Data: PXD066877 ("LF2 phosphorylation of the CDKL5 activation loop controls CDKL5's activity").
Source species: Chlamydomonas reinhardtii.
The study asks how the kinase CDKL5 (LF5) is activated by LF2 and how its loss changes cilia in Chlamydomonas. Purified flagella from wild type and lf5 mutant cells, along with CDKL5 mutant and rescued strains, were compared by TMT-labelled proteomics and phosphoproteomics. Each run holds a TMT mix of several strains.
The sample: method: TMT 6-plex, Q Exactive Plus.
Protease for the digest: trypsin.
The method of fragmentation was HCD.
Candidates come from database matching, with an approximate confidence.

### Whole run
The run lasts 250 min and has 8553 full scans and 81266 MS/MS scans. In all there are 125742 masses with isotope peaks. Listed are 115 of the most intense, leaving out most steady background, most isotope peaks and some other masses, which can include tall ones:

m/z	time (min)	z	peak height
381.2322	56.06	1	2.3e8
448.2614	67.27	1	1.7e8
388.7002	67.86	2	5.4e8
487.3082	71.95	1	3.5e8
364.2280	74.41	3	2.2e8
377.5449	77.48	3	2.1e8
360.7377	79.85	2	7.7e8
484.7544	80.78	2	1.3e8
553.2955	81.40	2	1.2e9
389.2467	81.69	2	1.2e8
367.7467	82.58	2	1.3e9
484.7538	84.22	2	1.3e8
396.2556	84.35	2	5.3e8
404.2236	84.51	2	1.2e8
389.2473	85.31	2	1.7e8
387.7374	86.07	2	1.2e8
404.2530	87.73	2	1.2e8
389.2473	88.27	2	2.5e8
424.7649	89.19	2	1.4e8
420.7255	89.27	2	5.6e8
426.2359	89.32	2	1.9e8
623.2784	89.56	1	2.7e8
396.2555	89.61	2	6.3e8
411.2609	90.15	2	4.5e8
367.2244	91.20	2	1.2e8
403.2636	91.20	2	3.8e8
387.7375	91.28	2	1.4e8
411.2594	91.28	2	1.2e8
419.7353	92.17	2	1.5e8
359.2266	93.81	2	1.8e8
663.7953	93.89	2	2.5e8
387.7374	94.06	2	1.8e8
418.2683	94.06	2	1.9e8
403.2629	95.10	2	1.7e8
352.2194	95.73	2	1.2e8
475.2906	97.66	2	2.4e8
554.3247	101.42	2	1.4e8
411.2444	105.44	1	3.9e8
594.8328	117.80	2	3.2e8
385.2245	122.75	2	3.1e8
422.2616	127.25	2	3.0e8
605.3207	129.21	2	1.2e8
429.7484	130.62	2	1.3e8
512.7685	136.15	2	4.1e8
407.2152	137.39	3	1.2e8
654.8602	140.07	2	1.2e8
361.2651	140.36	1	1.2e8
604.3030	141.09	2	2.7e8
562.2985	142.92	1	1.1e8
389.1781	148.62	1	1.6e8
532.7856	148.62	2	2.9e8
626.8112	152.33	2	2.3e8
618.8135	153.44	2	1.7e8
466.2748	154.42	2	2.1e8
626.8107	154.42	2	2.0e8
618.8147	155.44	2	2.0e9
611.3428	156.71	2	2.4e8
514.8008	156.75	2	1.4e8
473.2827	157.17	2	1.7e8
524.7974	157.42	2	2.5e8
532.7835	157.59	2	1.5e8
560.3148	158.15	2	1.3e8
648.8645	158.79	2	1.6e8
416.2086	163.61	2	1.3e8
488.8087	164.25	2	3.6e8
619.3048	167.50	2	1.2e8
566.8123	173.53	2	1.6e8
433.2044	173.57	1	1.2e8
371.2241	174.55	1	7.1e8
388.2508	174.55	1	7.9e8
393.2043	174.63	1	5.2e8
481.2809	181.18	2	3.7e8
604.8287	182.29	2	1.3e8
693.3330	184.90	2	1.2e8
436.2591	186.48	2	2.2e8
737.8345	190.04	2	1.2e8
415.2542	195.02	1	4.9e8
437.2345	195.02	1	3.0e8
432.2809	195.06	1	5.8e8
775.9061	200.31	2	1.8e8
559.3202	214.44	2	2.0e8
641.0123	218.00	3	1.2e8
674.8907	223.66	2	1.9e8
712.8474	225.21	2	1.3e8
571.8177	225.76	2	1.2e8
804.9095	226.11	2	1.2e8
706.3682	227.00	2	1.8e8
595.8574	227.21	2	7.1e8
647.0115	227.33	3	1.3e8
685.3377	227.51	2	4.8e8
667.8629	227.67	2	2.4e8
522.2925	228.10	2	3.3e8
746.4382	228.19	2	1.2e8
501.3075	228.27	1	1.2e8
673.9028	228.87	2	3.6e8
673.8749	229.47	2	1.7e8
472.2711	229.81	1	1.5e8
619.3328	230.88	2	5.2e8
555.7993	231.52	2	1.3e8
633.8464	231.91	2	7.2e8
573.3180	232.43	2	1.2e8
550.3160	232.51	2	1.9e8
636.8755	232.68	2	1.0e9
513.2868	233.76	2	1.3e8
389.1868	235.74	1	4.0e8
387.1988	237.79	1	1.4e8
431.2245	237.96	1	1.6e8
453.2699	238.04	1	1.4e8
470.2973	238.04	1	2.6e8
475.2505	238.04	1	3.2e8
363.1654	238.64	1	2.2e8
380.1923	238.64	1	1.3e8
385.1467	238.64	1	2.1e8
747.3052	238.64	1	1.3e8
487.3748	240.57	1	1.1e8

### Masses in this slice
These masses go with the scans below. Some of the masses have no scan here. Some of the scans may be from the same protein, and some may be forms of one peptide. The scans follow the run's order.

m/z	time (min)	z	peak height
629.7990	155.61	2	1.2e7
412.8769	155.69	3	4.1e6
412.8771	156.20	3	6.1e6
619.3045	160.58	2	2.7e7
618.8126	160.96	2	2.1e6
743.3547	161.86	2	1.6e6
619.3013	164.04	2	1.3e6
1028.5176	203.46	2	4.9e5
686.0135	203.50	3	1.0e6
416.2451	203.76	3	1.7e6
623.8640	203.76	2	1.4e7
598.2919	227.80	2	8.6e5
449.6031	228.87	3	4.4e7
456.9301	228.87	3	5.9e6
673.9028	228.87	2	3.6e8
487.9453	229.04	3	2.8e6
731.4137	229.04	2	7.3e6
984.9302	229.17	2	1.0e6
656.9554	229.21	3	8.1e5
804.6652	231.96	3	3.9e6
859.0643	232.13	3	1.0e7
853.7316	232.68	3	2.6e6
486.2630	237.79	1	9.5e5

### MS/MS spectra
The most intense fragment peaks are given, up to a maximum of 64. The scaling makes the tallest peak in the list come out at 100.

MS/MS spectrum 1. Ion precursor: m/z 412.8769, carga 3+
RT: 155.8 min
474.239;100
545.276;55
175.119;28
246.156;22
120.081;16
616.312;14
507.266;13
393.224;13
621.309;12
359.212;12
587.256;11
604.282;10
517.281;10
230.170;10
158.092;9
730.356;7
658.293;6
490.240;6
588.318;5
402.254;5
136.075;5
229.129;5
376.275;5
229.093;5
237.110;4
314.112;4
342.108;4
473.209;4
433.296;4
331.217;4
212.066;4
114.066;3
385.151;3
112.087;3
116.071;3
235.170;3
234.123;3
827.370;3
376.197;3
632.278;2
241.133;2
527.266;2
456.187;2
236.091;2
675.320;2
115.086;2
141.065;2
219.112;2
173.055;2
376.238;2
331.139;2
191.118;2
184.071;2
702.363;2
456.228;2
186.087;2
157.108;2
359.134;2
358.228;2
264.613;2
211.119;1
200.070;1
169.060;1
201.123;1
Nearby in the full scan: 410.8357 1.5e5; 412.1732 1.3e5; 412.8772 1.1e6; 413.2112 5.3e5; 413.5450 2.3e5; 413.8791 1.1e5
Explained peaks:
175.12	y1 +R
246.16	y2 +A
393.22	y3 +F
507.27	y4 +N
621.31	y5 +N
359.21	b1 +[TMT6plex]-E
474.24	b2 +D
545.28	b3 +A
616.31	b4 +A
730.36	b5 +N
157.11	y1-H2O
158.09	y1-NH3
229.13	y2-NH3
376.20	y3-NH3
490.24	y4-NH3
604.28	y5-NH3
675.32	y6-NH3
456.23	b2-H2O
527.27	b3-H2O
827.37	b6-NH3
331.22	a1
517.28	a3
588.32	a4
702.36	a5
186.09	int AN
191.12	int FA-CO
219.11	int FA
229.09	int NN
112.09	imm(R-NH3)
120.08	imm(F)
230.17	intact tag
Likeliest peptide: [TMT6plex]-EDAANNFAR
Estimated confidence: almost certain
Source protein: Tubulin alpha-2 chain (TUBA2, P09205) (or a close relative)

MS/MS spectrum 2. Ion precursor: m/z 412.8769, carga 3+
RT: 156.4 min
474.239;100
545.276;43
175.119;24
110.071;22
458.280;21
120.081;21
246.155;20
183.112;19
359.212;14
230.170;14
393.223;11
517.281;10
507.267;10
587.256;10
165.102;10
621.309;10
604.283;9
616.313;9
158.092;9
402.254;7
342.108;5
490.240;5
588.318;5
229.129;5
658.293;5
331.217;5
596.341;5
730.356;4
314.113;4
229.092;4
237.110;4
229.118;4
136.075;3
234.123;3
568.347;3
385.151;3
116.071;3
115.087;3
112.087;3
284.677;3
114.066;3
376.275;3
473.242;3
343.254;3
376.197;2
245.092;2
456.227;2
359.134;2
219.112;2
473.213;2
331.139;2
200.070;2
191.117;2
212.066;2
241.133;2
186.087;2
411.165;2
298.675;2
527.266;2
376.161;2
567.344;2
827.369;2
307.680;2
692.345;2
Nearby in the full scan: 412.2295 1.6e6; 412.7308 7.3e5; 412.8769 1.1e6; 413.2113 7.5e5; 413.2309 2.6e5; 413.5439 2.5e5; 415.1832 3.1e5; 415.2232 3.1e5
The same precursor as scan 1. Recurring here: scan 1's b3, b4, b5, y1, y2, y3, y4 and y5.
Explained peaks:
175.12	y1 +R
246.16	y2 +A
393.22	y3 +F
507.27	y4 +N
621.31	y5 +N
692.35	y6 +A
359.21	b1 +[TMT6plex]-E
474.24	b2 +D
545.28	b3 +A
616.31	b4 +A
730.36	b5 +N
158.09	y1-NH3
229.13	y2-NH3
376.20	y3-NH3
490.24	y4-NH3
604.28	y5-NH3
456.23	b2-H2O
527.27	b3-H2O
827.37	b6-NH3
331.22	a1
517.28	a3
588.32	a4
186.09	int AN
191.12	int FA-CO
219.11	int FA
229.09	int NN
376.16	int NNF
112.09	imm(R-NH3)
120.08	imm(F)
230.17	intact tag
Likeliest peptide: [TMT6plex]-EDAANNFAR
Estimated confidence: almost certain
Source protein: Tubulin alpha-2 chain (TUBA2, P09205) (or a close relative)

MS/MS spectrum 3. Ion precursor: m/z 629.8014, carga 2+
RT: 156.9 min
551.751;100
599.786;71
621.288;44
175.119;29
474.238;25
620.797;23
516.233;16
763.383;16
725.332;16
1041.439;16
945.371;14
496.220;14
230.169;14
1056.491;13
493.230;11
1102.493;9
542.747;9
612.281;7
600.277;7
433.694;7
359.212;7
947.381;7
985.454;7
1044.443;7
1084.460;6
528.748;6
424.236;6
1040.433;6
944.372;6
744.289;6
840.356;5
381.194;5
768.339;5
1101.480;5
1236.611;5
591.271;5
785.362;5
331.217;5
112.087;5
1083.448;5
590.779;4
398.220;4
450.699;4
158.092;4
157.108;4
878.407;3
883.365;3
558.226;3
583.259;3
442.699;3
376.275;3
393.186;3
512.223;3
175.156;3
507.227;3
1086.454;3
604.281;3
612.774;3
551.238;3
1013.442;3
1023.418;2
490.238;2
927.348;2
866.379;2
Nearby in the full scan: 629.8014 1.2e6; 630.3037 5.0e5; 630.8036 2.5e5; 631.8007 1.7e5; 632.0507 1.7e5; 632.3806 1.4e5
Relative to scan 1, this peptide measures about 21.98 Da heavier. Recurring here: scan 1's b1 and y1. Shifted by that mass: that scan's b2 to 496.22.
Explained peaks:
175.12	y1 +R
763.38	y7
450.70	y8++ +D[Cation:Na]
359.21	b1 +[TMT6plex]-E
496.22	b2 +D[Cation:Na]
866.38	b6
1013.44	b7 +F
157.11	y1-H2O
158.09	y1-NH3
490.24	y4-NH3
604.28	y5-NH3
883.37	y8-NH3
331.22	a1
985.45	a7
620.80	prec-H2O++
621.29	prec-NH3++
112.09	imm(R-NH3)
230.17	intact tag
Likeliest peptide: [TMT6plex]-EDAANNFAR + a sodium ion in place of a proton (+21.982 Da) (site open)
Estimated confidence: highly likely
Source protein: Tubulin alpha-2 chain (TUBA2, P09205) (or a close relative)

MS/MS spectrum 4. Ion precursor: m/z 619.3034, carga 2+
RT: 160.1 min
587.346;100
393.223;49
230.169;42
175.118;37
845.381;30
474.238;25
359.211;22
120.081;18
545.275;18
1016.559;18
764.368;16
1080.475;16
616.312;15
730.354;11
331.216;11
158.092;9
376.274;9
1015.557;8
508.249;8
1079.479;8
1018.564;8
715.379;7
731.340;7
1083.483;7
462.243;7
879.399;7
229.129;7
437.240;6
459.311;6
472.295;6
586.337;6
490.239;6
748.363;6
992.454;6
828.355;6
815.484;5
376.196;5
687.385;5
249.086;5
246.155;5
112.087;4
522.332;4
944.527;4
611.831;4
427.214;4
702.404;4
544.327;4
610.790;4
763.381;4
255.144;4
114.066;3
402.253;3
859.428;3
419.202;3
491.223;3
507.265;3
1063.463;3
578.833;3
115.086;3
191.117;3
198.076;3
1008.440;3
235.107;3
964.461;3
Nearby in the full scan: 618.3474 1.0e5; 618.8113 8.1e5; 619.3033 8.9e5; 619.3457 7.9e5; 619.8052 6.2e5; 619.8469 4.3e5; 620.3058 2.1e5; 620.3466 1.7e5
Compared with scan 1, the neutral mass is about 0.98 Da heavier. Recurring here: that scan's b1, b2, b3, b4, b5, y1, y2 and y3. Shifted by that mass: scan 1's y4 to 508.25.
Explained peaks:
175.12	y1 +R
246.16	y2 +A
393.22	y3 +F
508.25	y4 +N[Deamidated]
764.37	y7 +AAN
879.40	y8 +D
359.21	b1 +[TMT6plex]-E
474.24	b2 +D
545.28	b3 +A
616.31	b4 +A
730.35	b5 +N
845.38	b6 +N[Deamidated]
992.45	b7 +F
158.09	y1-NH3
229.13	y2-NH3
376.20	y3-NH3
490.24	y4-H2O
491.22	y4-NH3
828.36	b6-NH3
331.22	a1
964.46	a7
610.79	prec-NH3++
112.09	imm(R-NH3)
120.08	imm(F)
230.17	intact tag
Likeliest peptide: [TMT6plex]-EDAANN[Deamidated]FAR
Estimated confidence: almost certain
Source protein: Tubulin alpha-2 chain (TUBA2, P09205) (or a close relative)

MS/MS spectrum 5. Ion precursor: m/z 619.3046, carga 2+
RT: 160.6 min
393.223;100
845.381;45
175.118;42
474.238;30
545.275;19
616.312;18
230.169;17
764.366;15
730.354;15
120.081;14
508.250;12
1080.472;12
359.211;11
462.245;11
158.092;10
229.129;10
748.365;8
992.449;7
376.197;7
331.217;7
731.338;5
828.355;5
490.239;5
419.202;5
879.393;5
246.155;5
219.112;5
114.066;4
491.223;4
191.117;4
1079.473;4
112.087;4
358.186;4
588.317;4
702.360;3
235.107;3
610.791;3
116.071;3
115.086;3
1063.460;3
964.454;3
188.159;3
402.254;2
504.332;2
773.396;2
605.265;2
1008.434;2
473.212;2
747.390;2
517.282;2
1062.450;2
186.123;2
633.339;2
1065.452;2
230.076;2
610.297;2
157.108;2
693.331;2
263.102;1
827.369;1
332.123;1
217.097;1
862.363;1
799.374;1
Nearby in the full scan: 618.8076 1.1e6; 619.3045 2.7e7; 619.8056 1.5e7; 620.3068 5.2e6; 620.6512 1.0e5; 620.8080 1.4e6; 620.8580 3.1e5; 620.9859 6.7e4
The same precursor as scan 4. Shared peaks include that scan's b6, b7, y1, y2, y3, y4, y7 and y8.
Explained peaks:
175.12	y1 +R
246.16	y2 +A
393.22	y3 +F
508.25	y4 +N[Deamidated]
693.33	y6 +AN
764.37	y7 +A
879.39	y8 +D
359.21	b1 +[TMT6plex]-E
474.24	b2 +D
545.28	b3 +A
616.31	b4 +A
730.35	b5 +N
845.38	b6 +N[Deamidated]
992.45	b7 +F
157.11	y1-H2O
158.09	y1-NH3
229.13	y2-NH3
376.20	y3-NH3
490.24	y4-H2O
491.22	y4-NH3
605.27	y5-NH3
862.36	y8-NH3
827.37	b6-H2O
828.36	b6-NH3
331.22	a1
517.28	a3
588.32	a4
702.36	a5
964.45	a7
610.30	prec-H2O++
610.79	prec-NH3++
191.12	int FA-CO
219.11	int FA
230.08	int NN[Deamidated]
235.11	int N[Deamidated]F-CO
263.10	int N[Deamidated]F
112.09	imm(R-NH3)
120.08	imm(F)
230.17	intact tag
Likeliest peptide: [TMT6plex]-EDAANN[Deamidated]FAR
Estimated confidence: almost certain
Source protein: Tubulin alpha-2 chain (TUBA2, P09205) (or a close relative)

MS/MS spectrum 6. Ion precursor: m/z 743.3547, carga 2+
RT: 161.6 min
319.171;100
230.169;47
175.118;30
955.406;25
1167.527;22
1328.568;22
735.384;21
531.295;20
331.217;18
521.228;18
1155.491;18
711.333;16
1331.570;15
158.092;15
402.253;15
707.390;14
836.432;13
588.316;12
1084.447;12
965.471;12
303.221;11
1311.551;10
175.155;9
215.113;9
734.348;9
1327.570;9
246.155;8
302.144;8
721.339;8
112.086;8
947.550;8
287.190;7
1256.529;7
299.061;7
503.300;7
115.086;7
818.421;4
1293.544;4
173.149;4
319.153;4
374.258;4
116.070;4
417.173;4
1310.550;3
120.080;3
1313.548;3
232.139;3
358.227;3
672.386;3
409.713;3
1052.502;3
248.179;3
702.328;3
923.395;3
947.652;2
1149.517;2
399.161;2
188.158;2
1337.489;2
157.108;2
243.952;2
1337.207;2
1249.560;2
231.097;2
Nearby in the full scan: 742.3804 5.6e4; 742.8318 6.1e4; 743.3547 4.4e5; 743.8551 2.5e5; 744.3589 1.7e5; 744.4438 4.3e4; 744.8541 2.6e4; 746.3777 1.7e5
Explained peaks:
175.12	y1 +R
232.14	y2 +G
319.17	y3 +S
521.23	y5 +SD
955.41	y9
1084.45	y10 +E
1155.49	y11 +A
331.22	b1 +[TMT6plex]-T
402.25	b2 +A
531.30	b3 +E
588.32	b4 +G
735.38	b5 +F
836.43	b6 +T
965.47	b7 +E
1052.50	b8 +S
1167.53	b9 +D
157.11	y1-H2O
158.09	y1-NH3
215.11	y2-NH3
302.14	y3-NH3
417.17	y4-NH3
818.42	b6-H2O
1149.52	b9-H2O
303.22	a1
374.26	a2
503.30	a3
707.39	a5
734.35	prec-H2O++
231.10	int TE
112.09	imm(R-NH3)
120.08	imm(F)
230.17	intact tag
Likeliest peptide: [TMT6plex]-TAEGFTESDSGR
Estimated confidence: almost certain
Source protein: Ion transport domain-containing protein (CHLRE_16g655950v5, A0A2K3CT75)

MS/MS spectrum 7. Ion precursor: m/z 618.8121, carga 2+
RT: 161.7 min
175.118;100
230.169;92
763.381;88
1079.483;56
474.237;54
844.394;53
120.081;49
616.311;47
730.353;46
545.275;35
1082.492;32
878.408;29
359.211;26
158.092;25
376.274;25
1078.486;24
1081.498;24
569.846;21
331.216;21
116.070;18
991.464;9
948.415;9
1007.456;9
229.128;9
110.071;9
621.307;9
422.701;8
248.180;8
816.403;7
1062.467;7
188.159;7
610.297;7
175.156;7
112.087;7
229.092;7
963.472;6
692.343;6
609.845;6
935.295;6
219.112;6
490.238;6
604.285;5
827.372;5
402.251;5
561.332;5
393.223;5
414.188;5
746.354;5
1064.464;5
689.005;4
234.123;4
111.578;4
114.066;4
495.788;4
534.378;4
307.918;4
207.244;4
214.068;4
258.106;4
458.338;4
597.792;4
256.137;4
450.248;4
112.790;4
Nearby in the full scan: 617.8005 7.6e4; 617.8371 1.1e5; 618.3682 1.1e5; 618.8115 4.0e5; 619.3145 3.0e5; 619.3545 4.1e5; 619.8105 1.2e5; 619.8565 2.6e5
Same neutral mass as scan 1, in a different charge state, but 6 min later. The peaks in common include scan 1's b1, b2, b3, b4, b5, y1, y3 and y5.
Explained peaks:
175.12	y1 +R
393.22	y3 +FA
621.31	y5 +NN
692.34	y6 +A
763.38	y7 +A
878.41	y8 +D
359.21	b1 +[TMT6plex]-E
474.24	b2 +D
545.28	b3 +A
616.31	b4 +A
730.35	b5 +N
844.39	b6 +N
991.46	b7 +F
158.09	y1-NH3
229.13	y2-NH3
490.24	y4-NH3
604.29	y5-NH3
746.35	y7-NH3
827.37	b6-NH3
331.22	a1
816.40	a6
963.47	a7
610.30	prec-NH3++
219.11	int FA
229.09	int NN
258.11	int DAA
112.09	imm(R-NH3)
120.08	imm(F)
230.17	intact tag
Likeliest peptide: [TMT6plex]-EDAANNFAR
Estimated confidence: almost certain
Source protein: Tubulin alpha-2 chain (TUBA2, P09205) (or a close relative)

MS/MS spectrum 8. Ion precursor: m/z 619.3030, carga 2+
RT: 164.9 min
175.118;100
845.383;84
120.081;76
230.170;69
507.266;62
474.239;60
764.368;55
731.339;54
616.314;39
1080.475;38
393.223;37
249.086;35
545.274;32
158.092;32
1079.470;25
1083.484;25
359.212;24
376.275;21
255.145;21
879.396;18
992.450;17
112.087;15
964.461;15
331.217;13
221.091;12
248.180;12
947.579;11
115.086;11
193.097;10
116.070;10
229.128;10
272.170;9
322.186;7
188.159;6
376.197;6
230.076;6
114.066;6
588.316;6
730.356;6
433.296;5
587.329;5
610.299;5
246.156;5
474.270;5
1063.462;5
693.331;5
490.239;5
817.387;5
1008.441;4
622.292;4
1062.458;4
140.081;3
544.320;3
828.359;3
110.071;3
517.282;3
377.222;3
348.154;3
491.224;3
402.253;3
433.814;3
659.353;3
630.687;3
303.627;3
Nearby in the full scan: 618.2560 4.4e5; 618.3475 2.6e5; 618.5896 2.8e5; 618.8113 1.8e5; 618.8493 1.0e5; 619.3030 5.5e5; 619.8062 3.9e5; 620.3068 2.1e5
Same precursor as scan 4, but 5 min later. A modification may sit on another residue here, which would move the fragments between the two sites. The peaks in common include scan 4's b4, b6, b7, y1, y2, y3, y7 and y8.
Explained peaks:
175.12	y1 +R
246.16	y2 +A
393.22	y3 +F
507.27	y4 +N
622.29	y5 +N[Deamidated]
693.33	y6 +A
764.37	y7 +A
879.40	y8 +D
359.21	b1 +[TMT6plex]-E
474.24	b2 +D
545.27	b3 +A
616.31	b4 +A
731.34	b5 +N[Deamidated]
845.38	b6 +N
992.45	b7 +F
158.09	y1-NH3
229.13	y2-NH3
376.20	y3-NH3
490.24	y4-NH3
828.36	b6-NH3
331.22	a1
517.28	a3
588.32	a4
817.39	a6
964.46	a7
610.30	prec-H2O++
230.08	int N[Deamidated]N
112.09	imm(R-NH3)
120.08	imm(F)
230.17	intact tag
Likeliest peptide: [TMT6plex]-EDAAN[Deamidated]NFAR
Estimated confidence: more likely than not
Alternative assignments: [TMT6plex]-EDAANN[Deamidated]FAR (less likely)
The fragments leave the site open.
Source protein: Tubulin alpha-2 chain (TUBA2, P09205) (or a close relative)

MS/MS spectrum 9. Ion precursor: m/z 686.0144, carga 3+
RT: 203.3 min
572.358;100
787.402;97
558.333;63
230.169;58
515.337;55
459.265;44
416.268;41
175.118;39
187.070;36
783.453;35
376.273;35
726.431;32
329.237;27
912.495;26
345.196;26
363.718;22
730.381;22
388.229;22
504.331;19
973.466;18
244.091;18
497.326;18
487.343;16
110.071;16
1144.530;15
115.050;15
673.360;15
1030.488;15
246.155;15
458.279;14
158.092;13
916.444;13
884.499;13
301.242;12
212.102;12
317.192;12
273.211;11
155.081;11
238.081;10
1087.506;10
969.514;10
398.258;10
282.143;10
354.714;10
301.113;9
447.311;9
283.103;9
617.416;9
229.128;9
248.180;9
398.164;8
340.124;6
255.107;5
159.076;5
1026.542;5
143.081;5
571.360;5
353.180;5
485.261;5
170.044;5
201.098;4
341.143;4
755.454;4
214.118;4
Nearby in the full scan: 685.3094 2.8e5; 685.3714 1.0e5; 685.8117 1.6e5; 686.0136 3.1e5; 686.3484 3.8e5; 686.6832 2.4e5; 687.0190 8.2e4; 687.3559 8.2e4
Explained peaks:
175.12	y1 +R
246.16	y2 +A
317.19	y3 +A
388.23	y4 +A
459.27	y5 +A
558.33	y6 +V
673.36	y7 +D
730.38	y8 +G
787.40	y9 +G
916.44	y10 +E
973.47	y11 +G
1030.49	y12 +G
1087.51	y13 +G
1144.53	y14 +G
329.24	b1 +[TMT6plex]-V
416.27	b2 +S
515.34	b3 +V
572.36	b4 +G
726.43	b6 +PG
783.45	b7 +G
912.50	b8 +E
969.51	b9 +G
1026.54	b10 +G
158.09	y1-NH3
229.13	y2-NH3
398.26	b2-H2O
497.33	b3-H2O
301.24	a1
487.34	a3
755.45	a7
884.50	a8
115.05	int GG
143.08	int AA
155.08	int GP
159.08	int GE-CO
187.07	int GE
212.10	int GPG
214.12	int AAA
244.09	int GGE
301.11	int GGEG
341.14	int PGGE
398.16	int PGGEG
230.17	intact tag
Likeliest peptide: [TMT6plex]-VSVGPGGEGGGGEGGDVAAAAR
Estimated confidence: almost certain
Source protein: Ion transport domain-containing protein (CHLRE_16g655950v5, A0A2K3CT75)

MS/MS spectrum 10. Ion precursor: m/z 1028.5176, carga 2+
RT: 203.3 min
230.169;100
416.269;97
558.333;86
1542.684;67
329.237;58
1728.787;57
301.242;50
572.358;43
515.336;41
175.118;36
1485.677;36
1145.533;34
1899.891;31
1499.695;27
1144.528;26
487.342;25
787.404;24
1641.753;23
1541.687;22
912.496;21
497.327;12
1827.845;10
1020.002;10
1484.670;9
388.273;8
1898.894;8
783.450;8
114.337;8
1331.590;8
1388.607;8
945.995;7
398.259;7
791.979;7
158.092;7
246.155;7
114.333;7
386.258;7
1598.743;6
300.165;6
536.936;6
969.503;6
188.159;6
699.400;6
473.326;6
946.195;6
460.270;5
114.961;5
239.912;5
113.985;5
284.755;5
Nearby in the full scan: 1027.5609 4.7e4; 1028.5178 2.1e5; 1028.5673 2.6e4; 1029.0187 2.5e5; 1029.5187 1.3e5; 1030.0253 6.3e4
Same neutral mass as scan 9, in a different charge state and at about the same time. Recurring here: scan 9's b4, b7, b8, y1, y2, y6, y9 and y14.
Explained peaks:
175.12	y1 +R
246.16	y2 +A
558.33	y6
787.40	y9 +GGD
1144.53	y14
1484.67	y18
1541.69	y19 +G
329.24	b1 +[TMT6plex]-V
416.27	b2 +S
515.34	b3 +V
572.36	b4 +G
783.45	b7 +PGG
912.50	b8 +E
158.09	y1-NH3
300.17	y3-NH3
398.26	b2-H2O
497.33	b3-H2O
301.24	a1
388.27	a2
487.34	a3
1020.00	prec-NH3++
230.17	intact tag
1145.53	y14 isotope
Likeliest peptide: [TMT6plex]-VSVGPGGEGGGGEGGDVAAAAR
Estimated confidence: almost certain
Source protein: Ion transport domain-containing protein (CHLRE_16g655950v5, A0A2K3CT75)

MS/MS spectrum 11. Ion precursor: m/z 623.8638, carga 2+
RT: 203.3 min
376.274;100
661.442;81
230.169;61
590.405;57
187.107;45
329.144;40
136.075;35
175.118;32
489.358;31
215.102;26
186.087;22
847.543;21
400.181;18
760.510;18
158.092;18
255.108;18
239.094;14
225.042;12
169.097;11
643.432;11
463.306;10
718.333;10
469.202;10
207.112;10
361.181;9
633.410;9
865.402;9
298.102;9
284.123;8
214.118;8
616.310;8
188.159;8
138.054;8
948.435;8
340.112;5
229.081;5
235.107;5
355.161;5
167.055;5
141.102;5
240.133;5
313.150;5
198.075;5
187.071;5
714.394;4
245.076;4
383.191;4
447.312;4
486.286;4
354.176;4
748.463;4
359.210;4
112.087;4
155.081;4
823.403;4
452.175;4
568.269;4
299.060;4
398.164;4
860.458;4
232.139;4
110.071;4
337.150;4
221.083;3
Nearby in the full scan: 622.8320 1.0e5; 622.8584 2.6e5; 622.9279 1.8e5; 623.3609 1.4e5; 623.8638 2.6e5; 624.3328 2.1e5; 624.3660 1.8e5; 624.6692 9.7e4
Explained peaks:
376.27	y1 +K[TMT6plex]
489.36	y2 +I
590.41	y3 +T
661.44	y4 +A
760.51	y5 +V
847.54	y6 +S
215.10	b2 +DV
329.14	b3 +N
400.18	b4 +A
643.43	y4-H2O
469.20	b5-H2O
568.27	b6-H2O
187.11	a2
158.09	int NA-CO
186.09	int NA
214.12	int VN
230.17	intact tag
Likeliest peptide: DVNASVATIK[TMT6plex]
Estimated confidence: almost certain
Source protein: Tubulin alpha-2 chain (TUBA2, P09205) (or a close relative)

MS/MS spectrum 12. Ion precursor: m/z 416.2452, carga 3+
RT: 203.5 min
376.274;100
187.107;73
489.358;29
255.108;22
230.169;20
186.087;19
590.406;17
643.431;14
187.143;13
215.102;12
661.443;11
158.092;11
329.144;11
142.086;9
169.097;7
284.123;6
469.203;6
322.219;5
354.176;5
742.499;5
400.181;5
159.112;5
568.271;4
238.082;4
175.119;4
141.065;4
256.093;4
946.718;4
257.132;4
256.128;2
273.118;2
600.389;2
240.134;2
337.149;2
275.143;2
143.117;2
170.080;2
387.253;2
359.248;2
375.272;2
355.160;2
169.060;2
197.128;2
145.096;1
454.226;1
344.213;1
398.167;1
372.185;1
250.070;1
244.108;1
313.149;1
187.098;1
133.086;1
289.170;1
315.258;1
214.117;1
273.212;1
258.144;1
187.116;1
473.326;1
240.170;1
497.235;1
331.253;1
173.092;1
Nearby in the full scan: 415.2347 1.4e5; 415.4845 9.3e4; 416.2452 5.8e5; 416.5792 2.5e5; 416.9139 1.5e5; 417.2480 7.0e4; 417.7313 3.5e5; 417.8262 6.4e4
Same neutral mass as scan 11, at another charge and at about the same time. Recurring here: scan 11's b2, b3, b4, y1, y2, y3 and y4.
Explained peaks:
376.27	y1 +K[TMT6plex]
489.36	y2 +I
590.41	y3 +T
661.44	y4 +A
215.10	b2 +DV
329.14	b3 +N
400.18	b4 +A
359.25	y1-NH3
643.43	y4-H2O
322.22	y4-H2O++
742.50	y5-H2O
469.20	b5-H2O
568.27	b6-H2O
187.11	a2
372.19	a4
145.10	int AT-CO
158.09	int NA-CO
173.09	int AT
186.09	int NA
214.12	int VN
240.13	int ASV-H2O
255.11	int NAS-H2O
258.14	int ASV
273.12	int NAS
230.17	intact tag
Likeliest peptide: DVNASVATIK[TMT6plex]
Estimated confidence: almost certain
Source protein: Tubulin alpha-2 chain (TUBA2, P09205) (or a close relative)

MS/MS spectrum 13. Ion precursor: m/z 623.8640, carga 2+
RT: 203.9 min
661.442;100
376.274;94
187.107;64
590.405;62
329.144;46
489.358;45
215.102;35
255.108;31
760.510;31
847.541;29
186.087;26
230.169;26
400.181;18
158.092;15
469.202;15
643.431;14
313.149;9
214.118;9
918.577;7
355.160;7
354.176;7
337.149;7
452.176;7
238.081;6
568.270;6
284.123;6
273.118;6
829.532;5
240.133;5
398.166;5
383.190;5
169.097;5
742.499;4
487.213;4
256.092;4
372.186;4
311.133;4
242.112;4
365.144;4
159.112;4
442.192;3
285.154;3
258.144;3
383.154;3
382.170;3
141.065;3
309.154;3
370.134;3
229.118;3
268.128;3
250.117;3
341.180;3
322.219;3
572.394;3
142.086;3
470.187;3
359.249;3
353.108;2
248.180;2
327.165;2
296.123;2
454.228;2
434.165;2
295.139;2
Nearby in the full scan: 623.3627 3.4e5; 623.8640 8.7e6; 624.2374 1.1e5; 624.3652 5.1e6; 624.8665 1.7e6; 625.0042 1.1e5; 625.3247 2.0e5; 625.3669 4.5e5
Same neutral mass as scan 12, in a different charge state and at about the same time. The peaks in common include that scan's b2, b3, b4, y1, y2, y3 and y4.
Explained peaks:
376.27	y1 +K[TMT6plex]
489.36	y2 +I
590.41	y3 +T
661.44	y4 +A
760.51	y5 +V
847.54	y6 +S
918.58	y7 +A
215.10	b2 +DV
329.14	b3 +N
400.18	b4 +A
487.21	b5 +S
359.25	y1-NH3
572.39	y3-H2O
643.43	y4-H2O
742.50	y5-H2O
829.53	y6-H2O
311.13	b3-H2O
382.17	b4-H2O
383.15	b4-NH3
469.20	b5-H2O
470.19	b5-NH3
568.27	b6-H2O
187.11	a2
372.19	a4
158.09	int NA-CO
186.09	int NA
214.12	int VN
240.13	int ASV-H2O
255.11	int NAS-H2O
258.14	int ASV
273.12	int NAS
285.15	int VNA
230.17	intact tag
Likeliest peptide: DVNASVATIK[TMT6plex]
Estimated confidence: almost certain
Source protein: Tubulin alpha-2 chain (TUBA2, P09205) (or a close relative)

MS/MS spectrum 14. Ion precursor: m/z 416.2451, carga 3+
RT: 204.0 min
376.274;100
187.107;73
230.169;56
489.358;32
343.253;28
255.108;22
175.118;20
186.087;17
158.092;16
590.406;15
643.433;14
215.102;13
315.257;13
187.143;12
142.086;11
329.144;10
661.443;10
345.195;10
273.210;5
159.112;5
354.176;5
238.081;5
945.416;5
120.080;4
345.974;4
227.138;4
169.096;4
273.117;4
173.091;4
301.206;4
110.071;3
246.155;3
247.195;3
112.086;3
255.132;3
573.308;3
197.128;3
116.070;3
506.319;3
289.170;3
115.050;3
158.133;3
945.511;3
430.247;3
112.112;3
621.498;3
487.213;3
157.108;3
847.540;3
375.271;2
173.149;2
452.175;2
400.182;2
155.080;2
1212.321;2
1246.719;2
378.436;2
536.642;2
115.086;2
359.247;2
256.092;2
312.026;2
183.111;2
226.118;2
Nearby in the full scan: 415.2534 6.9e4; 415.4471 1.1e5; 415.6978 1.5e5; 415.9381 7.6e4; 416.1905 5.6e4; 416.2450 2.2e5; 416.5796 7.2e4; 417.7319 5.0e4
The same neutral mass as scan 13, at another charge and at about the same time. Recurring here: that scan's b3, b4, b5, y1, y2, y3, y4 and y6.
Explained peaks:
376.27	y1 +K[TMT6plex]
489.36	y2 +I
590.41	y3 +T
661.44	y4 +A
847.54	y6 +SV
215.10	b2 +DV
329.14	b3 +N
400.18	b4 +A
487.21	b5 +S
359.25	y1-NH3
643.43	y4-H2O
187.11	a2
1246.72	prec
155.08	int AT-H2O
158.09	int NA-CO
173.09	int AT
186.09	int NA
255.11	int NAS-H2O
273.12	int NAS
230.17	intact tag
Likeliest peptide: DVNASVATIK[TMT6plex]
Estimated confidence: almost certain
Source protein: Tubulin alpha-2 chain (TUBA2, P09205) (or a close relative)

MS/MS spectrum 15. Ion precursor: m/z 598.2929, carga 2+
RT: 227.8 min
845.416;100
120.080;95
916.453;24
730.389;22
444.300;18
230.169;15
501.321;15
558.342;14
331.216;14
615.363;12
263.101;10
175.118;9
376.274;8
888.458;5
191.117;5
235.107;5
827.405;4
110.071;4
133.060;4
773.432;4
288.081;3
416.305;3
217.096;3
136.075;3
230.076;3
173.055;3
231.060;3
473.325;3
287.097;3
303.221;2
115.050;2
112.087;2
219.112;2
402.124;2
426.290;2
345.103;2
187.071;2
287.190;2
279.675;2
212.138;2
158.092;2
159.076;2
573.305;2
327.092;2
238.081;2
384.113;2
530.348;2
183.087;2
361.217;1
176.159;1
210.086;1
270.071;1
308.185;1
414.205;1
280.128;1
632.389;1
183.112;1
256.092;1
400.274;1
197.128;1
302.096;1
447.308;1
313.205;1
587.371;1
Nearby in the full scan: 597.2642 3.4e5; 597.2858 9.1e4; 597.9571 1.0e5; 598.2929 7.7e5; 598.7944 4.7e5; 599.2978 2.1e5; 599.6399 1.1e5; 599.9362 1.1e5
Explained peaks:
133.06	y1 +N
280.13	y2 +F
331.22	b1 +[TMT6plex]-T
444.30	b2 +I
501.32	b3 +G
558.34	b4 +G
615.36	b5 +G
730.39	b6 +D
845.42	b7 +D
916.45	b8 +A
115.05	y1-H2O
263.10	y2-NH3
426.29	b2-H2O
827.41	b7-H2O
303.22	a1
416.31	a2
473.33	a3
530.35	a4
587.37	a5
888.46	a8
159.08	int DA-CO
173.06	int GD
187.07	int DA
191.12	int AF-CO
219.11	int AF
230.08	int GGD
231.06	int DD
287.10	int GGGD
288.08	int GDD
302.10	int DDA
345.10	int GGDD
120.08	imm(F)
230.17	intact tag
Likeliest peptide: [TMT6plex]-TIGGGDDAFN
Estimated confidence: almost certain
Source protein: Tubulin alpha-2 chain (TUBA2, P09205) (or a close relative)

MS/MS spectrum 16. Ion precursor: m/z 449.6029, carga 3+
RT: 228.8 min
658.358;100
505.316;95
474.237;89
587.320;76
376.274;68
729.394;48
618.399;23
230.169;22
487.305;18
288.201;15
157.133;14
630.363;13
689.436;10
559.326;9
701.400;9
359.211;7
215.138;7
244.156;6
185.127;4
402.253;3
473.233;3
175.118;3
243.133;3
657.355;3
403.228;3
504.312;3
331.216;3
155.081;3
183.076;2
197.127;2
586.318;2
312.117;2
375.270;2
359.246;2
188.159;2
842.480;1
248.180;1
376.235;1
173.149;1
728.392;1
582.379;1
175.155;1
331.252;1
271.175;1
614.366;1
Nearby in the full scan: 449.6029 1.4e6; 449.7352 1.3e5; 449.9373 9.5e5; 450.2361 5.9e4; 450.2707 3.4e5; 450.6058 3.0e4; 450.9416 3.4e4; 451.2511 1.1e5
Explained peaks:
376.27	y1 +K[TMT6plex]
505.32	y2 +E
618.40	y3 +L
689.44	y4 +A
359.21	b1 +[TMT6plex]-E
474.24	b2 +D
587.32	b3 +L
658.36	b4 +A
729.39	b5 +A
842.48	b6 +L
359.25	y1-NH3
487.31	y2-H2O
244.16	y2-H2O++
331.22	a1
559.33	a3
630.36	a4
701.40	a5
157.13	int LA-CO
185.13	int LA
215.14	int LE-CO
243.13	int LE
230.17	intact tag
Likeliest peptide: [TMT6plex]-EDLAALEK[TMT6plex]
Estimated confidence: almost certain
Source protein: Tubulin alpha-2 chain (TUBA2, P09205) (or a close relative)

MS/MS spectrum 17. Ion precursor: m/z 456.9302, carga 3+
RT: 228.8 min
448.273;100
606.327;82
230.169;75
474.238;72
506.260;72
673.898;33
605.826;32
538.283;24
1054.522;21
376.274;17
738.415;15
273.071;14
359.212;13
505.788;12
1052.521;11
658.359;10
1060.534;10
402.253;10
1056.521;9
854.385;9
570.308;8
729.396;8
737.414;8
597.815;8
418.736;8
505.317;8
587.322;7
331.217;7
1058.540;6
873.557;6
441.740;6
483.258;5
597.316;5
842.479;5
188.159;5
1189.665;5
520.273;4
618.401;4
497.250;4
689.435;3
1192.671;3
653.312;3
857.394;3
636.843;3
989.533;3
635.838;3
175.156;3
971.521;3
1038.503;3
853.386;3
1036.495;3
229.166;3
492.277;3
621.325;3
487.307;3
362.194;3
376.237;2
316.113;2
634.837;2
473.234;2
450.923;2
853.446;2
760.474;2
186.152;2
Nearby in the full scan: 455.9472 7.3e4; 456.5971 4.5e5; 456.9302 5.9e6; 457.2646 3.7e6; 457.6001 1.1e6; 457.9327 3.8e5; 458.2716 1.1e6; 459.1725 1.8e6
Compared with scan 16, this peptide measures about 21.98 Da heavier. The peaks in common include scan 16's b1, b2, b3, b4, b5, b6 and y1.
Explained peaks:
376.27	y1 +K[TMT6plex]
448.27	y6++
505.79	y7++ +D
359.21	b1 +[TMT6plex]-E
474.24	b2 +D
587.32	b3 +L
658.36	b4 +A
729.40	b5 +A
842.48	b6 +L
331.22	a1
450.92	prec-H2O+++
230.17	intact tag
Likeliest peptide: [TMT6plex]-EDLAALEK[TMT6plex] and a sodium ion in place of a proton (+21.982 Da), position not fixed by the fragments
Estimated confidence: highly likely
Source protein: Tubulin alpha-2 chain (TUBA2, P09205) (or a close relative)

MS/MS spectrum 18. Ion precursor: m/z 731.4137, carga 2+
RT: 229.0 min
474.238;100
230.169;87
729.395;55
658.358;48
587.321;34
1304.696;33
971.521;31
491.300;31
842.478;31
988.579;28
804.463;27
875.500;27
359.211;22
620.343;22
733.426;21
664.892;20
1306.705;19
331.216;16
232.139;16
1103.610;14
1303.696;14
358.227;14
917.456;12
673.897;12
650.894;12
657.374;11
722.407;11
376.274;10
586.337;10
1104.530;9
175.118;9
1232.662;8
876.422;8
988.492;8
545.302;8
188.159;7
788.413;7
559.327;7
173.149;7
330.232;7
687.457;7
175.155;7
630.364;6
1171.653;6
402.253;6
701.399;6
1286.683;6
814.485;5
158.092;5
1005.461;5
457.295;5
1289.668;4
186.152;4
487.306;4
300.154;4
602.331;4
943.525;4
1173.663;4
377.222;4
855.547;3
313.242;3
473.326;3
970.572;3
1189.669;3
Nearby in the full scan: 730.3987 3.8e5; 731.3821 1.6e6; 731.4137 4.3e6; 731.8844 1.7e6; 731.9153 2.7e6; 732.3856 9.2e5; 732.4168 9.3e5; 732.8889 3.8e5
Against scan 16, this peptide measures about 115.03 Da heavier. Recurring here: scan 16's b1, b2, b3, b4, b5 and b6. Shifted by that mass: scan 16's y1 to 491.30 (y2 here), y2 to 620.34 (y3 here), y3 to 733.43 (y4 here), y4 to 804.46 (y5 here).
Explained peaks:
491.30	y2 +K[TMT6plex]D
620.34	y3 +E
733.43	y4 +L
804.46	y5 +A
875.50	y6 +A
988.58	y7 +L
1103.61	y8 +D
359.21	b1 +[TMT6plex]-E
474.24	b2 +D
587.32	b3 +L
658.36	b4 +A
729.40	b5 +A
842.48	b6 +L
971.52	b7 +E
664.89	b8++ +K[TMT6plex]
602.33	y3-H2O
970.57	y7-H2O
331.22	a1
559.33	a3
630.36	a4
701.40	a5
814.49	a6
943.53	a7
722.41	prec-H2O++
300.15	int DLA
487.31	int EK[TMT6plex]
230.17	intact tag
Likeliest peptide: [TMT6plex]-EDLAALEK[TMT6plex]D
Estimated confidence: almost certain
Source protein: Tubulin alpha-2 chain (TUBA2, P09205) (or a close relative)

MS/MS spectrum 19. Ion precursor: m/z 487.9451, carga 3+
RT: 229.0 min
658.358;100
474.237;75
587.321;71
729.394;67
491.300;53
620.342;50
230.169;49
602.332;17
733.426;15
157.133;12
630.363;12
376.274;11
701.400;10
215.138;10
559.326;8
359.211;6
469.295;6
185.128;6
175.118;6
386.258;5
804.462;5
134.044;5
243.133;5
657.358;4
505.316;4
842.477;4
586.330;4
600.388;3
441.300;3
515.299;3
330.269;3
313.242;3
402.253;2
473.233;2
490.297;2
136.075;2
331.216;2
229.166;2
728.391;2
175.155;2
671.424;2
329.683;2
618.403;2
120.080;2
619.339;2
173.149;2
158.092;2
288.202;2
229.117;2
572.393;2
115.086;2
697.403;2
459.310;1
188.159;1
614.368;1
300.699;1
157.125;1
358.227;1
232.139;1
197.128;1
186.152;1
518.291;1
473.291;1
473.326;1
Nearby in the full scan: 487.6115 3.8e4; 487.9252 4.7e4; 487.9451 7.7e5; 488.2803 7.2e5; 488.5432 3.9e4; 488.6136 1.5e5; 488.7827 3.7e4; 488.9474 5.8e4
The same neutral mass as scan 18, at another charge and at about the same time. Shared peaks include scan 18's b3, b4, b5, b6, y2, y3, y4 and y5.
Explained peaks:
134.04	y1 +D
491.30	y2 +K[TMT6plex]
620.34	y3 +E
733.43	y4 +L
804.46	y5 +A
359.21	b1 +[TMT6plex]-E
474.24	b2 +D
587.32	b3 +L
658.36	b4 +A
729.39	b5 +A
842.48	b6 +L
473.29	y2-H2O
602.33	y3-H2O
331.22	a1
559.33	a3
630.36	a4
701.40	a5
157.13	int LA-CO
185.13	int LA
215.14	int LE-CO
229.12	int DL
243.13	int LE
600.39	int LEK[TMT6plex]
671.42	int ALEK[TMT6plex]
230.17	intact tag
Likeliest peptide: [TMT6plex]-EDLAALEK[TMT6plex]D
Estimated confidence: almost certain
Source protein: Tubulin alpha-2 chain (TUBA2, P09205) (or a close relative)

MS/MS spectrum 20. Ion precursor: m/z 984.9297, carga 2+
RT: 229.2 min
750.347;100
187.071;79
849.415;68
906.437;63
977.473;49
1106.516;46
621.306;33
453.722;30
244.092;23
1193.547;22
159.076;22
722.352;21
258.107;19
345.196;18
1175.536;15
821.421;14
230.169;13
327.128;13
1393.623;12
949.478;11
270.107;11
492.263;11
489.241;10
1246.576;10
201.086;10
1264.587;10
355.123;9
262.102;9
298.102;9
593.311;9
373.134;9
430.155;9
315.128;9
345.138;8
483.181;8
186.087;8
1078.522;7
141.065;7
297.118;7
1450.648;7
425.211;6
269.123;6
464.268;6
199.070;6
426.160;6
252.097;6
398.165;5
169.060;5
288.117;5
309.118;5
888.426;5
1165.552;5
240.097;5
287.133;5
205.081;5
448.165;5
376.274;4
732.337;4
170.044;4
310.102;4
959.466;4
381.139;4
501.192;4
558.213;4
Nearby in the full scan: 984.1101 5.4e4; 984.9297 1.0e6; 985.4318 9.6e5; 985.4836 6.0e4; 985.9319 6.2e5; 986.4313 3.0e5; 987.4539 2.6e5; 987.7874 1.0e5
Explained peaks:
205.08	y2 +EG
262.10	y3 +G
448.17	y5 +GE
345.20	b1 +[TMT6plex]-D
492.26	b2 +F
621.31	b3 +E
750.35	b4 +E
849.42	b5 +V
906.44	b6 +G
977.47	b7 +A
1106.52	b8 +E
1193.55	b9 +S
1264.59	b10 +A
1393.62	b11 +E
1450.65	b12 +G
187.07	y2-H2O
244.09	y3-H2O
373.13	y4-H2O
430.16	y5-H2O
501.19	y6-H2O
558.21	y7-H2O
732.34	b4-H2O
888.43	b6-H2O
959.47	b7-H2O
1175.54	b9-H2O
1246.58	b10-H2O
464.27	a2
593.31	a3
722.35	a4
821.42	a5
949.48	a7
1078.52	a8
1165.55	a9
141.07	int SA-H2O
159.08	int SA
186.09	int GAG
201.09	int AE
240.10	int GAE-H2O
258.11	int GAE
270.11	int AES-H2O
288.12	int AES
315.13	int EGAG
345.14	int GAES
230.17	intact tag
Likeliest peptide: [TMT6plex]-DFEEVGAESAEGAGEGEG
Estimated confidence: almost certain
Source protein: Tubulin alpha-2 chain (TUBA2, P09205) (or a close relative)

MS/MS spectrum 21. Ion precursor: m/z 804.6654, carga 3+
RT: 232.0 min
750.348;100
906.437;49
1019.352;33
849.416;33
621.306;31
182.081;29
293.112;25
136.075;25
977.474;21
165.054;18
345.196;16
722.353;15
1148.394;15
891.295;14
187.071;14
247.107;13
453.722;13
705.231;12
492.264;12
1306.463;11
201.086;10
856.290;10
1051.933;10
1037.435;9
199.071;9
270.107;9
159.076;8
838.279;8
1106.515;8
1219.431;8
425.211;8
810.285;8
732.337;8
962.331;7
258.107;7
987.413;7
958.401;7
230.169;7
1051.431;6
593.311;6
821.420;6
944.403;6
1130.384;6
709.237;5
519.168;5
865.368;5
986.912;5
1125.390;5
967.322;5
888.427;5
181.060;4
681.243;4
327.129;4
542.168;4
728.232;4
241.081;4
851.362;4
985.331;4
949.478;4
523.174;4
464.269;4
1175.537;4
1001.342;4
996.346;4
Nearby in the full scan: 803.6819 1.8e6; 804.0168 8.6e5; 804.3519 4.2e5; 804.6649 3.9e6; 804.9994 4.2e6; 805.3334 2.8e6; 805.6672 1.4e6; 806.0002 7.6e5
Explained peaks: no assignments
Likeliest peptide: none found

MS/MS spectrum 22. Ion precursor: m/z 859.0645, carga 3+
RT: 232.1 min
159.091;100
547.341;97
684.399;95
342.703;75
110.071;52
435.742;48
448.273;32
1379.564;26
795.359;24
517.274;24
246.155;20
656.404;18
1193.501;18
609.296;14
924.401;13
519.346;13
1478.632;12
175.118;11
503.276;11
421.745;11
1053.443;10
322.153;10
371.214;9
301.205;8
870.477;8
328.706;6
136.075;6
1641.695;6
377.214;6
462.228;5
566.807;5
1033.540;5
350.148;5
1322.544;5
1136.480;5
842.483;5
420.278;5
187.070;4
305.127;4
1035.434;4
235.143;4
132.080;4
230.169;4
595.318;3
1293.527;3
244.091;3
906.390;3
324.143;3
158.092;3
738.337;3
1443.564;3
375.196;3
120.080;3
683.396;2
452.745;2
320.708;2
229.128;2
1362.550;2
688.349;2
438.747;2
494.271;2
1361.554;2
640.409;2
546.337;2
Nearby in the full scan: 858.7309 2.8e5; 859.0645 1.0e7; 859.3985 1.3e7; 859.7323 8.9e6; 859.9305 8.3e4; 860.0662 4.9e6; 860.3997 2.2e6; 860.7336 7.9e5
Explained peaks:
175.12	y1 +R
246.16	y2 +A
375.20	y3 +E
462.23	y4 +S
609.30	y5 +F
738.34	y6 +E
795.36	y7 +G
924.40	y8 +E
1053.44	y9 +E
1443.56	y13
301.21	b1 +[TMT6plex]-A
448.27	b2 +F
547.34	b3 +V
684.40	b4 +H
342.70	b4++
870.48	b5 +W
435.74	b5++
1033.54	b6 +Y
517.27	b6++
566.81	b7++ +V
595.32	b8++ +G
688.35	b10++ +EG
158.09	y1-NH3
229.13	y2-NH3
906.39	y8-H2O
1035.43	y9-H2O
1136.48	y10-CH4SO
1193.50	y11-CH4SO
1322.54	y12-CH4SO
1379.56	y13-CH4SO
1478.63	y14-CH4SO
1641.70	y15-CH4SO
420.28	a2
519.35	a3
656.40	a4
842.48	a5
187.07	int GE
244.09	int GEG
322.15	int WY-CO
324.14	int HW
350.15	int WY
110.07	imm(H)
120.08	imm(F)
136.08	imm(Y)
159.09	imm(W)
230.17	intact tag
Likeliest peptide: [TMT6plex]-AFVHWYVGEGM[Oxidation]EEGEFSEAR
Estimated confidence: almost certain
Source protein: Tubulin alpha-2 chain (TUBA2, P09205) (or a close relative)

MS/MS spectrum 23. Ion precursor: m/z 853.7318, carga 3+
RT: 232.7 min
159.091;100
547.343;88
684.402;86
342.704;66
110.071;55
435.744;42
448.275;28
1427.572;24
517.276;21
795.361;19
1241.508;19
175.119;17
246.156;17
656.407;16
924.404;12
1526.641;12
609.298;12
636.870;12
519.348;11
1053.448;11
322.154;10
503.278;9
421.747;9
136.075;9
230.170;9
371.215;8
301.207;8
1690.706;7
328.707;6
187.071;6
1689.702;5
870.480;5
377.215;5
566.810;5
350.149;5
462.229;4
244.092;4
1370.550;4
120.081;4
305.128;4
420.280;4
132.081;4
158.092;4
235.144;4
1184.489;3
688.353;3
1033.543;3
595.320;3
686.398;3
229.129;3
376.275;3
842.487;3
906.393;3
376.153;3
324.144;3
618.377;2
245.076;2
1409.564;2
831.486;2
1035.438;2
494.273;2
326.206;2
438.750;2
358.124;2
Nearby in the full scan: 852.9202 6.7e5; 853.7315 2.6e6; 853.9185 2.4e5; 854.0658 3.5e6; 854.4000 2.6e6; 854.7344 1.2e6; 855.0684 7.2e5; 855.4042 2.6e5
Compared with scan 22, this peptide measures about 16.00 Da lighter. Recurring here: that scan's b10++, y1, y2, y4, y5, y7, y8 and y9. Shifted by that mass: that scan's y13 to 1427.57.
Explained peaks:
175.12	y1 +R
246.16	y2 +A
462.23	y4 +SE
609.30	y5 +F
795.36	y7 +GE
924.40	y8 +E
1053.45	y9 +E
1184.49	y10 +M
1241.51	y11 +G
1370.55	y12 +E
1427.57	y13 +G
1526.64	y14 +V
1689.70	y15 +Y
301.21	b1 +[TMT6plex]-A
448.28	b2 +F
547.34	b3 +V
684.40	b4 +H
342.70	b4++
870.48	b5 +W
435.74	b5++
1033.54	b6 +Y
517.28	b6++
566.81	b7++ +V
595.32	b8++ +G
688.35	b10++ +EG
158.09	y1-NH3
229.13	y2-NH3
906.39	y8-H2O
1035.44	y9-H2O
1409.56	y13-H2O
420.28	a2
519.35	a3
656.41	a4
842.49	a5
187.07	int GE
244.09	int GEG
322.15	int WY-CO
324.14	int HW
350.15	int WY
110.07	imm(H)
120.08	imm(F)
136.08	imm(Y)
159.09	imm(W)
230.17	intact tag
1690.71	y15 isotope
Likeliest peptide: [TMT6plex]-AFVHWYVGEGMEEGEFSEAR
Estimated confidence: almost certain
Source protein: Tubulin alpha-2 chain (TUBA2, P09205) (or a close relative)

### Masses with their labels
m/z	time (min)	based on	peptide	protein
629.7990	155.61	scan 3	[TMT6plex]-EDAANNFAR and a sodium ion in place of a proton (+21.982 Da), position not fixed by the fragments	TUBA2 (or a close relative)
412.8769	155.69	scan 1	[TMT6plex]-EDAANNFAR	TUBA2 (or a close relative)
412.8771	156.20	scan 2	[TMT6plex]-EDAANNFAR	TUBA2 (or a close relative)
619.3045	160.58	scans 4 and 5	[TMT6plex]-EDAANN[Deamidated]FAR	TUBA2 (or a close relative)
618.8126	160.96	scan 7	[TMT6plex]-EDAANNFAR	TUBA2 (or a close relative)
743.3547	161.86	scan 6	[TMT6plex]-TAEGFTESDSGR	Ion transport domain-containing protein (A0A2K3CT75)
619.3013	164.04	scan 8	[TMT6plex]-EDAAN[Deamidated]NFAR (site uncertain)	TUBA2 (or a close relative)
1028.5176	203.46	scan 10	[TMT6plex]-VSVGPGGEGGGGEGGDVAAAAR	Ion transport domain-containing protein (A0A2K3CT75)
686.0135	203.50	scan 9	[TMT6plex]-VSVGPGGEGGGGEGGDVAAAAR	Ion transport domain-containing protein (A0A2K3CT75)
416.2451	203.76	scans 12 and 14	DVNASVATIK[TMT6plex]	TUBA2 (or a close relative)
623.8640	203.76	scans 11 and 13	DVNASVATIK[TMT6plex]	TUBA2 (or a close relative)
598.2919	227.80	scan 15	[TMT6plex]-TIGGGDDAFN	TUBA2 (or a close relative)
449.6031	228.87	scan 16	[TMT6plex]-EDLAALEK[TMT6plex]	TUBA2 (or a close relative)
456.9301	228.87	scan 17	[TMT6plex]-EDLAALEK[TMT6plex] + a sodium ion in place of a proton (+21.982 Da) (site open)	TUBA2 (or a close relative)
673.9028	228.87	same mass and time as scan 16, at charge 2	[TMT6plex]-EDLAALEK[TMT6plex]	TUBA2 (or a close relative)
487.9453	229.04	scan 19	[TMT6plex]-EDLAALEK[TMT6plex]D	TUBA2 (or a close relative)
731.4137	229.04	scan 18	[TMT6plex]-EDLAALEK[TMT6plex]D	TUBA2 (or a close relative)
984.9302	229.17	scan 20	[TMT6plex]-DFEEVGAESAEGAGEGEG	TUBA2 (or a close relative)
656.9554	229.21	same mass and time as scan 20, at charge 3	[TMT6plex]-DFEEVGAESAEGAGEGEG	TUBA2 (or a close relative)
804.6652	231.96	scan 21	unknown	-
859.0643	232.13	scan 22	[TMT6plex]-AFVHWYVGEGM[Oxidation]EEGEFSEAR	TUBA2 (or a close relative)
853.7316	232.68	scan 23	[TMT6plex]-AFVHWYVGEGMEEGEFSEAR	TUBA2 (or a close relative)
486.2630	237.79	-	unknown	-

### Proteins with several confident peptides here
- Scans 1, 2, 3, 4, 5, 7, 8, 11, 12, 13, 14, 15, 16, 17, 18, 19, 20, 22 and 23: 7 peptides of Tubulin alpha-2 chain (TUBA2, P09205). These scans cover residues 41-50, 97-105, 327-336 and 403-448 of its 451 residues. Each could also come from a close relative.
- Scans 6, 9 and 10: 2 peptides of Ion transport domain-containing protein (CHLRE_16g655950v5, A0A2K3CT75). These scans cover residues 326-347 and 572-583 of its 1513 residues.